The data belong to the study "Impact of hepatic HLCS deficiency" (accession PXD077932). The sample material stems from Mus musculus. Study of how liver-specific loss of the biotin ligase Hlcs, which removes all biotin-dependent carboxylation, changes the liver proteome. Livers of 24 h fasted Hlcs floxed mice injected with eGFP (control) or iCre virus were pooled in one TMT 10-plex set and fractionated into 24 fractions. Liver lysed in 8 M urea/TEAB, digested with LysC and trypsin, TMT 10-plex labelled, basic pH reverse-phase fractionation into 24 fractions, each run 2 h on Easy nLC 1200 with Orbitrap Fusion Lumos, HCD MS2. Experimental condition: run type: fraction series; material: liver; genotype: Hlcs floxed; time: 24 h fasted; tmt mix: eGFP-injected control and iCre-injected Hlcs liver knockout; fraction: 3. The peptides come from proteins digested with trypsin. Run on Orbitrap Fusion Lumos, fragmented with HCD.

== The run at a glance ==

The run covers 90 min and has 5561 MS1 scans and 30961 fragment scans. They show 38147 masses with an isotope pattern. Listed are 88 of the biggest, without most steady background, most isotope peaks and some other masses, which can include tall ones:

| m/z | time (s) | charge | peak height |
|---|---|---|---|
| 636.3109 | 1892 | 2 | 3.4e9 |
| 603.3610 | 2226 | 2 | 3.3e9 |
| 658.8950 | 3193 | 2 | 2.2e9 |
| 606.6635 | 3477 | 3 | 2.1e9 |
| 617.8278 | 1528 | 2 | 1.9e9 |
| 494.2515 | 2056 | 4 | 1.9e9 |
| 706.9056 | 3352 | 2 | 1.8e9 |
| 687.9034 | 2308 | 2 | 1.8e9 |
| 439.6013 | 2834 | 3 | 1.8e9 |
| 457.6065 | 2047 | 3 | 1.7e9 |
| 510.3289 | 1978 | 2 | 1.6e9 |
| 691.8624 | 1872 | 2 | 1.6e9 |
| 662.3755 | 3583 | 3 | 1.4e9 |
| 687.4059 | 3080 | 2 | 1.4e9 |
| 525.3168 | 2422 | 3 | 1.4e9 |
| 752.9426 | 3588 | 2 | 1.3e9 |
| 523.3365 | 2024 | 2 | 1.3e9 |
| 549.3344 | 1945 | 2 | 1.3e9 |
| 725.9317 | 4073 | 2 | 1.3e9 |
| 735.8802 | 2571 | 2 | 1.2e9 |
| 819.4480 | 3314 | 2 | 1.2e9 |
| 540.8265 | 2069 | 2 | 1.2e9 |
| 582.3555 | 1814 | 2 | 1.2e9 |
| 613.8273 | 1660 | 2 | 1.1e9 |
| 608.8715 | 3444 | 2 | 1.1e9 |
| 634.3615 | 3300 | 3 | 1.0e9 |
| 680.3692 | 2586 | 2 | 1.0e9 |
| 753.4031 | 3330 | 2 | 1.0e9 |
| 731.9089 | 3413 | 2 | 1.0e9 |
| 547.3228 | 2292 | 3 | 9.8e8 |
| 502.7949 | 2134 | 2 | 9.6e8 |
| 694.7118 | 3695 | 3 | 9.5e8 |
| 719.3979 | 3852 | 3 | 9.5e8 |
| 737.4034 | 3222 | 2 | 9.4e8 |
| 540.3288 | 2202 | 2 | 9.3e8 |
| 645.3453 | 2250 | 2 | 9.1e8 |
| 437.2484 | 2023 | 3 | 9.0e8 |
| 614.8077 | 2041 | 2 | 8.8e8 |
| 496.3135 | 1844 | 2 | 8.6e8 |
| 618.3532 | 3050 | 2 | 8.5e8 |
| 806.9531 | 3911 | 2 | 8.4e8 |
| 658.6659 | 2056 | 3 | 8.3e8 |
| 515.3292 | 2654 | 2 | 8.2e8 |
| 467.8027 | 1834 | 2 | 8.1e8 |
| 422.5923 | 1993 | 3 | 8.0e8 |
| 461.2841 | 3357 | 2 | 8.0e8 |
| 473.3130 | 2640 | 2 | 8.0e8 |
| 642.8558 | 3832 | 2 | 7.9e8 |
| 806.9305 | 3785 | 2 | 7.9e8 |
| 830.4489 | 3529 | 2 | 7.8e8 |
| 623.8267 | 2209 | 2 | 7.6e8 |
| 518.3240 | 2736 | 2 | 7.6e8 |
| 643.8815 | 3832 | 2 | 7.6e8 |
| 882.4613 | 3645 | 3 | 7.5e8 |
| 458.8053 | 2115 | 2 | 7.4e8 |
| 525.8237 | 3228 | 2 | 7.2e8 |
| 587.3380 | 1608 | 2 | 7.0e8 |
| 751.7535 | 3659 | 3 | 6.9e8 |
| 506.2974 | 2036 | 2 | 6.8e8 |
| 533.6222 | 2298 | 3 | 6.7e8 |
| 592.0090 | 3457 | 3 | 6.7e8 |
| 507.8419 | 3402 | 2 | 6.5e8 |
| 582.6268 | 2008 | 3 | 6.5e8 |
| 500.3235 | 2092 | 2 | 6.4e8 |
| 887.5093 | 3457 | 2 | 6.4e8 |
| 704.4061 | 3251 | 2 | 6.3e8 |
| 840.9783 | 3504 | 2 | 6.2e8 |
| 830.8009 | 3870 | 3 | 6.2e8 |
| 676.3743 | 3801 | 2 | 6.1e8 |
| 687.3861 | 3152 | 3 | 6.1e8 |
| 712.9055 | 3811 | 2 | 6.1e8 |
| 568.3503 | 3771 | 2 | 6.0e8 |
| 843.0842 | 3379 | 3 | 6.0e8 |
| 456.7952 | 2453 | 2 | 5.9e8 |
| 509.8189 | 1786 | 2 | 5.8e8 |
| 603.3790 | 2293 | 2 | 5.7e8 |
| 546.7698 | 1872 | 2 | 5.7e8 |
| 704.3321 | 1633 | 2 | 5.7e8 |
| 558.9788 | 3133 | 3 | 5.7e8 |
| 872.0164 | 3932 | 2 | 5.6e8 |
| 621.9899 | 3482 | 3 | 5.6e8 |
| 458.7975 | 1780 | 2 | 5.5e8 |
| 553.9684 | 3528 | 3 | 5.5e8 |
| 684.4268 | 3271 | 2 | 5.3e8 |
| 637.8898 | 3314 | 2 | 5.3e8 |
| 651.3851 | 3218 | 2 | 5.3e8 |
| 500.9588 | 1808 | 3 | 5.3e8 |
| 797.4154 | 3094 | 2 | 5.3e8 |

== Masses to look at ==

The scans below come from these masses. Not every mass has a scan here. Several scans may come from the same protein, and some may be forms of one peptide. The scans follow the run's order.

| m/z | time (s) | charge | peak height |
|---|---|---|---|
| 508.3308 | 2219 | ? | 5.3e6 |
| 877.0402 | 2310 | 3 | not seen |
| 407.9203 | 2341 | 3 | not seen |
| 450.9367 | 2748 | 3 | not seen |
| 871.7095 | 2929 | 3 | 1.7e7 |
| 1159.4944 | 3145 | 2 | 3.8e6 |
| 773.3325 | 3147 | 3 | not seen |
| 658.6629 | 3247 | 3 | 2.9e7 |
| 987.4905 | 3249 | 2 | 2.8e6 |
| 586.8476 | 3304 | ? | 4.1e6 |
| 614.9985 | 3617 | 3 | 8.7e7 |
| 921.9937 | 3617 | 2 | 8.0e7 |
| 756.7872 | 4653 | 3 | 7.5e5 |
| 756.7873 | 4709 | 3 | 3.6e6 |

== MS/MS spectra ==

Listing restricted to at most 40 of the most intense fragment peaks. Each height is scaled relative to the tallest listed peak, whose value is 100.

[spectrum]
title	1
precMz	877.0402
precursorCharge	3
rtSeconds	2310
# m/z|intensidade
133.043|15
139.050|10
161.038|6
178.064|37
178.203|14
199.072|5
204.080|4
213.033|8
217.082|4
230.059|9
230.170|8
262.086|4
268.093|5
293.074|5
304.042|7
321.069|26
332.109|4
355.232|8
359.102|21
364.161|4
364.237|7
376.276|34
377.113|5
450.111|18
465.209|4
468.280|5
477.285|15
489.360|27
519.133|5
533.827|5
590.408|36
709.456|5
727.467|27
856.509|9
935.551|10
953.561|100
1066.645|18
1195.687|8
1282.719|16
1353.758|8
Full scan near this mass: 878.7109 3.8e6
Best match: C[Carbamidomethyl]C[Carbamidomethyl]ESTSEDC[Carbamidomethyl]M[Oxidation]ASELPEHTIK[TMT6plex]
Certainty: confident
Source protein: Vitamin D-binding protein (Gc, P21614)
Ions assigned: 133.043 [a_1] | 199.072 [int(ES-H2O)] | 217.082 [int(ES)] | 230.170 [intact tag] | 293.074 [a_2] | 321.069 [b_2] | 332.109 [int(SED)] | 355.232 [y_4-H2O^2+] | 359.102 [int(C[Carbamidomethyl]ES-H2O)] | 364.161 [int(PEH)] | 364.237 [y_4^2+] | 376.276 [y_1] | 377.113 [int(C[Carbamidomethyl]ES)] | 450.111 [b_3] | 465.209 [int(PEHT)] | 468.280 [y_6-H2O^2+] | 477.285 [y_6^2+] | 489.360 [y_2] | 519.133 [b_4-H2O] | 533.827 [y_7^2+] | 590.408 [y_3] | 709.456 [y_4-H2O] | 727.467 [y_4] | 856.509 [y_5] | 935.551 [y_6-H2O] | 953.561 [y_6] | 1066.645 [y_7] | 1195.687 [y_8] | 1282.719 [y_9] | 1353.758 [y_10]

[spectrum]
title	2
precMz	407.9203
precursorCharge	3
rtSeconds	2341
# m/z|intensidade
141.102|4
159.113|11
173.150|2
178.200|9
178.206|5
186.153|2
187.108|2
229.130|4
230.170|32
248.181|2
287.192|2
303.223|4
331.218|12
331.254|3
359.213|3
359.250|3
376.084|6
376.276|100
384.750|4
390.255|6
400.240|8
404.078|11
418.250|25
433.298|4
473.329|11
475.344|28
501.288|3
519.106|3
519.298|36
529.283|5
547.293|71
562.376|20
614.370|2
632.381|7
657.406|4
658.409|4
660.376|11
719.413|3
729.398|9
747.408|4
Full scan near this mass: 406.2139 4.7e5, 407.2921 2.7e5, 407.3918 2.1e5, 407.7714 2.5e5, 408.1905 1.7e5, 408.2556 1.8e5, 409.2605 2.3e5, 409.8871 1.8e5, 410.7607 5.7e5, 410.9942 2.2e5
Best match: [TMT6plex]-TSELSVK[TMT6plex]
Certainty: confident
Source protein: Vitamin D-binding protein (Gc, P21614)
Ions assigned: 159.113 [int(SV-CO)] | 187.108 [int(SV)] | 230.170 [intact tag] | 303.223 [a_1] | 331.218 [b_1] | 359.250 [y_1-NH3] | 376.276 [y_1] | 390.255 [a_2] | 400.240 [b_2-H2O] | 418.250 [b_2] | 475.344 [y_2] | 519.298 [a_3] | 529.283 [b_3-H2O] | 547.293 [b_3] | 562.376 [y_3] | 632.381 [a_4] | 660.376 [b_4] | 719.413 [a_5] | 729.398 [b_5-H2O] | 747.408 [b_5]

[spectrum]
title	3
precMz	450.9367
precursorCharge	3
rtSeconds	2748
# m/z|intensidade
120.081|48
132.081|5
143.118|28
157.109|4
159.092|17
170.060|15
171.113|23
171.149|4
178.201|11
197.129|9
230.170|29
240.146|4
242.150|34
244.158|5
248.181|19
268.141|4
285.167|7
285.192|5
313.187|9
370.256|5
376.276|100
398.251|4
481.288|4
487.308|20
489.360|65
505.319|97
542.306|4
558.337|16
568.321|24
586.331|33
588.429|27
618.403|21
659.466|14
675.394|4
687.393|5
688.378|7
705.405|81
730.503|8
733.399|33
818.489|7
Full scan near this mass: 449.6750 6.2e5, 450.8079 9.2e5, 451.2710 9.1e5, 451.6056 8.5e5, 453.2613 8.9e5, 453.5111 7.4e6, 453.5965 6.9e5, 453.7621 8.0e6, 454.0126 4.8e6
Best match: RQLTSFIEK[TMT6plex]
Certainty: confident
Source protein: Vitamin D-binding protein (Gc, P21614)
Ions assigned: 120.081 [immonium F] | 230.170 [intact tag] | 242.150 [int(QL)] | 244.158 [y_2-H2O^2+] | 268.141 [b_2-NH3] | 285.167 [b_2] | 370.256 [a_3] | 376.276 [y_1] | 398.251 [b_3] | 481.288 [b_4-H2O] | 487.308 [y_2-H2O] | 505.319 [y_2] | 558.337 [a_5] | 568.321 [b_5-H2O] | 586.331 [b_5] | 618.403 [y_3] | 705.405 [a_6] | 733.399 [b_6]

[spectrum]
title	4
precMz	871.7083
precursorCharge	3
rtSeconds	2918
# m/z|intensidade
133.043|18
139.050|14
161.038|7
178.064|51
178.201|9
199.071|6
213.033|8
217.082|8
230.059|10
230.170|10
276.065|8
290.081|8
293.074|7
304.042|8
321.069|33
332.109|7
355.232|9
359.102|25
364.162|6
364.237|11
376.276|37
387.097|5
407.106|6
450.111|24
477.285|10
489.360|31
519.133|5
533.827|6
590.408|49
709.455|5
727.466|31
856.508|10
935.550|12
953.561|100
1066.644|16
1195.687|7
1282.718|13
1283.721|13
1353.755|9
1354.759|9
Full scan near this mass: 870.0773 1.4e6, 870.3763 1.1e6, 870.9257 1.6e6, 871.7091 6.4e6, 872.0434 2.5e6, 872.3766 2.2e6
Compared with scan 1, the neutral mass is about 16.00 Da lighter. Shared peaks include scan 1's y_5, y_6, y_6^2+, y_7, y_7^2+, y_8, y_9 and y_10.
Best match: C[Carbamidomethyl]C[Carbamidomethyl]ESTSEDC[Carbamidomethyl]MASELPEHTIK[TMT6plex]
Certainty: confident
Source protein: Vitamin D-binding protein (Gc, P21614)
Ions assigned: 133.043 [a_1] | 199.071 [int(ES-H2O)] | 217.082 [int(ES)] | 230.170 [intact tag] | 276.065 [int(DC[Carbamidomethyl])] | 290.081 [int(C[Carbamidomethyl]E)] | 293.074 [a_2] | 321.069 [b_2] | 332.109 [int(SED)] | 355.232 [y_4-H2O^2+] | 364.162 [int(PEH)] | 364.237 [y_4^2+] | 376.276 [y_1] | 407.106 [int(DC[Carbamidomethyl]M)] | 450.111 [b_3] | 477.285 [y_6^2+] | 489.360 [y_2] | 519.133 [b_4-H2O] | 533.827 [y_7^2+] | 590.408 [y_3] | 709.455 [y_4-H2O] | 727.466 [y_4] | 856.508 [y_5] | 935.550 [y_6-H2O] | 953.561 [y_6] | 1066.644 [y_7] | 1195.687 [y_8] | 1282.718 [y_9] | 1283.721 [y_9 isotope] | 1353.755 [y_10] | 1354.759 [y_10 isotope]

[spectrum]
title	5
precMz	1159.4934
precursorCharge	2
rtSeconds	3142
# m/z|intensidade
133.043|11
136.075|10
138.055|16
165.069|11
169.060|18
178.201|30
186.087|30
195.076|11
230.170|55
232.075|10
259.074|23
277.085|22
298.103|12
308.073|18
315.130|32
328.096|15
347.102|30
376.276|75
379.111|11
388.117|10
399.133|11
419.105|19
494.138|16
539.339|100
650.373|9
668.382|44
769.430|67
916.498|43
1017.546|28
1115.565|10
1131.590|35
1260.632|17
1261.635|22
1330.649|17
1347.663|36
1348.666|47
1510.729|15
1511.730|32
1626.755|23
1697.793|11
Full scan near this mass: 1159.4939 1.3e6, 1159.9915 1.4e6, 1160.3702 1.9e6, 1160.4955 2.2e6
Best match: GQEM[Oxidation]C[Carbamidomethyl]ADYSENTFTEYK[TMT6plex]
Certainty: confident
Source protein: Vitamin D-binding protein (Gc, P21614)
Ions assigned: 133.043 [immonium C(cam)] | 136.075 [immonium Y] | 169.060 [b_2-NH3] | 186.087 [b_2] | 230.170 [intact tag] | 232.075 [int(C[Carbamidomethyl]A)] | 259.074 [int(EM[Oxidation]-H2O)] | 277.085 [int(EM[Oxidation])] | 298.103 [b_3-NH3] | 308.073 [int(M[Oxidation]C[Carbamidomethyl])] | 315.130 [b_3] | 347.102 [int(C[Carbamidomethyl]AD)] | 376.276 [y_1] | 379.111 [int(M[Oxidation]C[Carbamidomethyl]A)] | 494.138 [int(M[Oxidation]C[Carbamidomethyl]AD)] | 539.339 [y_2] | 650.373 [y_3-H2O] | 668.382 [y_3] | 769.430 [y_4] | 916.498 [y_5] | 1017.546 [y_6] | 1131.590 [y_7] | 1260.632 [y_8] | 1261.635 [y_8 isotope] | 1347.663 [y_9] | 1348.666 [y_9 isotope] | 1510.729 [y_10]

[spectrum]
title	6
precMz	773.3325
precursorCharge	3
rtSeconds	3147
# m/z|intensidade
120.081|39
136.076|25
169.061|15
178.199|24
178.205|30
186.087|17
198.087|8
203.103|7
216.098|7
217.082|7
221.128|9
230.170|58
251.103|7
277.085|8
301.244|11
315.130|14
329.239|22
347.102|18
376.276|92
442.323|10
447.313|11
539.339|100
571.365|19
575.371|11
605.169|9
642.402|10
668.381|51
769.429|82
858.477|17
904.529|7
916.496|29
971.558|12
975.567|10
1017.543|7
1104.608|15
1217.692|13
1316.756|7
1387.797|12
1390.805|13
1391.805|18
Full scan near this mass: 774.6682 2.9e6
Same neutral mass as scan 5, at another charge and at about the same time. The peaks in common include that scan's b_2, b_3, y_1, y_2, y_3, y_4, y_5 and y_6.
Best match: GQEM[Oxidation]C[Carbamidomethyl]ADYSENTFTEYK[TMT6plex]
Certainty: confident
Source protein: Vitamin D-binding protein (Gc, P21614)
Ions assigned: 120.081 [immonium F] | 136.076 [immonium Y] | 169.061 [b_2-NH3] | 186.087 [b_2] | 198.087 [int(NT-H2O)] | 216.098 [int(NT)] | 217.082 [int(SE)] | 230.170 [intact tag] | 251.103 [int(YS)] | 277.085 [int(EM[Oxidation])] | 315.130 [b_3] | 347.102 [int(C[Carbamidomethyl]AD)] | 376.276 [y_1] | 539.339 [y_2] | 605.169 [b_5-NH3] | 668.381 [y_3] | 769.429 [y_4] | 916.496 [y_5] | 1017.543 [y_6]

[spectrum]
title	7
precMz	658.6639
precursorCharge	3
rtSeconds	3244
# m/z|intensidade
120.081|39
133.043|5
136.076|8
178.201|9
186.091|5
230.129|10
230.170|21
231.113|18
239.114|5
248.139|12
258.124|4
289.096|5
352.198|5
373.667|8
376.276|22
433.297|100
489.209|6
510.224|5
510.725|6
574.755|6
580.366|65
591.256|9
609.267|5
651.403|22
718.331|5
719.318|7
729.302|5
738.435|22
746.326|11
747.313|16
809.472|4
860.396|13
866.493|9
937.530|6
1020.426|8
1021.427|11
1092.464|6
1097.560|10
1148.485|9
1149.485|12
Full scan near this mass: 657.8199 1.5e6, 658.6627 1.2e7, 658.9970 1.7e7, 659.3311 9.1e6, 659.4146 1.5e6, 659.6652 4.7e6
Best match: QFSYTHIC[Carbamidomethyl]AGASAFGK[TMT6plex]
Certainty: confident
Source protein: Electron transfer flavoprotein subunit alpha, mitochondrial (Etfa, Q99LC5)
Ions assigned: 120.081 [immonium F] | 133.043 [immonium C(cam)] | 136.076 [immonium Y] | 230.170 [intact tag] | 239.114 [int(TH)] | 248.139 [a_2] | 258.124 [b_2-H2O] | 289.096 [int(C[Carbamidomethyl]AG)] | 352.198 [int(THI)] | 373.667 [b_6-H2O^2+] | 376.276 [y_1] | 433.297 [y_2] | 489.209 [int(SYTH)] | 510.224 [b_8-H2O^2+] | 510.725 [b_8-H2O^2+ isotope] | 580.366 [y_3] | 609.267 [b_5-H2O] | 651.403 [y_4] | 738.435 [y_5] | 746.326 [b_6-H2O] | 747.313 [b_6-NH3] | 809.472 [y_6] | 860.396 [b_7-NH3] | 866.493 [y_7] | 937.530 [y_8] | 1020.426 [b_8-NH3] | 1097.560 [y_9] | 1148.485 [b_10-NH3] | 1149.485 [b_10-NH3 isotope]

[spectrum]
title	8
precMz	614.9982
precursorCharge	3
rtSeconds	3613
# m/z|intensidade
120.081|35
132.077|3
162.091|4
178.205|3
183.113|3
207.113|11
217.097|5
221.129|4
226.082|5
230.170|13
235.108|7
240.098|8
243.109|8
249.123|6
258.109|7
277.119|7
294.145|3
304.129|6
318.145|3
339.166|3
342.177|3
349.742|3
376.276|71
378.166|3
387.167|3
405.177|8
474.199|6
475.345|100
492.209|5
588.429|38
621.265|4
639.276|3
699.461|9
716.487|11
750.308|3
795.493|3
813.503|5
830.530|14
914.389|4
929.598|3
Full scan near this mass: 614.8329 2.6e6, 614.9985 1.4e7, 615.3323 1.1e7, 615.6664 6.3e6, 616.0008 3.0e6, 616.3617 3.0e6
Best match: FSSSTFEQVNQLVK[TMT6plex]
Certainty: confident
Source protein: Vitamin D-binding protein (Gc, P21614)
Ions assigned: 120.081 [immonium F] | 207.113 [a_2] | 217.097 [b_2-H2O] | 221.129 [int(TF-CO)] | 230.170 [intact tag] | 235.108 [b_2] | 240.098 [int(EQ-H2O)] | 243.109 [int(NQ)] | 249.123 [int(TF)] | 258.109 [int(EQ)] | 277.119 [int(FE)] | 294.145 [a_3] | 304.129 [b_3-H2O] | 342.177 [int(QVN)] | 376.276 [y_1] | 378.166 [int(TFE)] | 387.167 [int(FEQ-H2O)] | 405.177 [int(FEQ)] | 475.345 [y_2] | 492.209 [b_5-H2O] | 588.429 [y_3] | 639.276 [b_6-H2O] | 699.461 [y_4-NH3] | 716.487 [y_4] | 813.503 [y_5-NH3] | 830.530 [y_5] | 914.389 [b_8] | 929.598 [y_6]

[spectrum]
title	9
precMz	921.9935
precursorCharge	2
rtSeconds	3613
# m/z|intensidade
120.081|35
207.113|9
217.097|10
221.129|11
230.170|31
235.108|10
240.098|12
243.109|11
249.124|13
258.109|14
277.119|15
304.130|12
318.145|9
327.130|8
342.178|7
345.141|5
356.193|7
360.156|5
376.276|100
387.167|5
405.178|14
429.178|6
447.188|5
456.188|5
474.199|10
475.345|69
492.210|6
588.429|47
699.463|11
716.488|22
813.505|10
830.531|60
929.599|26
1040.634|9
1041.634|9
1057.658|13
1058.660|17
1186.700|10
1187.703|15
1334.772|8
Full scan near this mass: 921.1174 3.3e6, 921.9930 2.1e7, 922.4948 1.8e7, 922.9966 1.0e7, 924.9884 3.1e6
The same neutral mass as scan 8, at another charge and at about the same time. The peaks in common include that scan's b_2, y_1, y_2, y_3, y_4, y_5 and y_6.
Best match: FSSSTFEQVNQLVK[TMT6plex]
Certainty: confident
Source protein: Vitamin D-binding protein (Gc, P21614)
Ions assigned: 120.081 [immonium F] | 207.113 [a_2] | 217.097 [b_2-H2O] | 221.129 [int(TF-CO)] | 230.170 [intact tag] | 235.108 [b_2] | 240.098 [int(EQ-H2O)] | 243.109 [int(NQ)] | 249.124 [int(TF)] | 258.109 [int(EQ)] | 277.119 [int(FE)] | 304.130 [b_3-H2O] | 342.178 [int(QVN)] | 356.193 [int(NQL)] | 376.276 [y_1] | 387.167 [int(FEQ-H2O)] | 405.178 [int(FEQ)] | 475.345 [y_2] | 492.210 [b_5-H2O] | 588.429 [y_3] | 699.463 [y_4-NH3] | 716.488 [y_4] | 813.505 [y_5-NH3] | 830.531 [y_5] | 929.599 [y_6] | 1040.634 [y_7-NH3] | 1041.634 [y_7-NH3 isotope] | 1057.658 [y_7] | 1058.660 [y_7 isotope] | 1186.700 [y_8]

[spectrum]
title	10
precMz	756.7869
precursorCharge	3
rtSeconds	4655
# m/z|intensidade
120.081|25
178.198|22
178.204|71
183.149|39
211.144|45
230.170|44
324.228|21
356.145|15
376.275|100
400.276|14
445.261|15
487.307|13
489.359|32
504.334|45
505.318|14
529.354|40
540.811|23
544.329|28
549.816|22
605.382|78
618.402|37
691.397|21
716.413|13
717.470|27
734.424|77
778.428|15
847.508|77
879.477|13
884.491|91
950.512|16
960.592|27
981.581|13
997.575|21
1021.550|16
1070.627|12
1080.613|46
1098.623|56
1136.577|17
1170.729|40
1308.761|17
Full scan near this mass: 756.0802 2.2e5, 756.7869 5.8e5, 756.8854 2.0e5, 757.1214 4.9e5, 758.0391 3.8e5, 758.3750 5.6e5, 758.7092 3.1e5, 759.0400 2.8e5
Best match: no reliable match

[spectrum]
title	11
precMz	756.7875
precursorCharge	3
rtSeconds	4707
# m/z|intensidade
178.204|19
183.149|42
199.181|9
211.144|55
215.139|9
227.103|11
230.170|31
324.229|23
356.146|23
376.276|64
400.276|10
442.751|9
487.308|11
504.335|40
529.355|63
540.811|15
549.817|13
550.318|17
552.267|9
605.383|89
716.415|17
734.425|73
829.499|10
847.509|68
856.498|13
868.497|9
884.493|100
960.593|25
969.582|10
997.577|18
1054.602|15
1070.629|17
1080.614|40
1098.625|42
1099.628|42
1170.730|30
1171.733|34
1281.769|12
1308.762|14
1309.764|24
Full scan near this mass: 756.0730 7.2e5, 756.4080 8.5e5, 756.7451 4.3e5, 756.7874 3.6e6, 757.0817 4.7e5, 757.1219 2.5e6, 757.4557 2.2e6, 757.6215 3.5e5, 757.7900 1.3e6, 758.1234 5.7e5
Best match: not identified

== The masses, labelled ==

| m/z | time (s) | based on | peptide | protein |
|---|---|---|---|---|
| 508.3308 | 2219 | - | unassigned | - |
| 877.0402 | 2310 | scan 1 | C[Carbamidomethyl]C[Carbamidomethyl]ESTSEDC[Carbamidomethyl]M[Oxidation]ASELPEHTIK[TMT6plex] | Gc |
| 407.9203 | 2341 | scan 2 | [TMT6plex]-TSELSVK[TMT6plex] | Gc |
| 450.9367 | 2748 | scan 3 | RQLTSFIEK[TMT6plex] | Gc |
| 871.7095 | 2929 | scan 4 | C[Carbamidomethyl]C[Carbamidomethyl]ESTSEDC[Carbamidomethyl]MASELPEHTIK[TMT6plex] | Gc |
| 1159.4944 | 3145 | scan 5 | GQEM[Oxidation]C[Carbamidomethyl]ADYSENTFTEYK[TMT6plex] | Gc |
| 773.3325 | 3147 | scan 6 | GQEM[Oxidation]C[Carbamidomethyl]ADYSENTFTEYK[TMT6plex] | Gc |
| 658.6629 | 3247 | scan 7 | QFSYTHIC[Carbamidomethyl]AGASAFGK[TMT6plex] | Etfa |
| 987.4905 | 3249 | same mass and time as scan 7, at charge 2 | QFSYTHIC[Carbamidomethyl]AGASAFGK[TMT6plex] | Etfa |
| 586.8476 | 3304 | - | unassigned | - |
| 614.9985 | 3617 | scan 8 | FSSSTFEQVNQLVK[TMT6plex] | Gc |
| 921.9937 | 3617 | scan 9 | FSSSTFEQVNQLVK[TMT6plex] | Gc |
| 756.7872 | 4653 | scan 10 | unassigned | - |
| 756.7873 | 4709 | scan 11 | unassigned | - |

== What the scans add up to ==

- Scans 1, 2, 3, 4, 5, 6, 8 and 9: 5 peptides of Vitamin D-binding protein (Gc, P21614). These scans cover residues 52-65, 88-94, 265-284 and 394-419 of its 476 residues.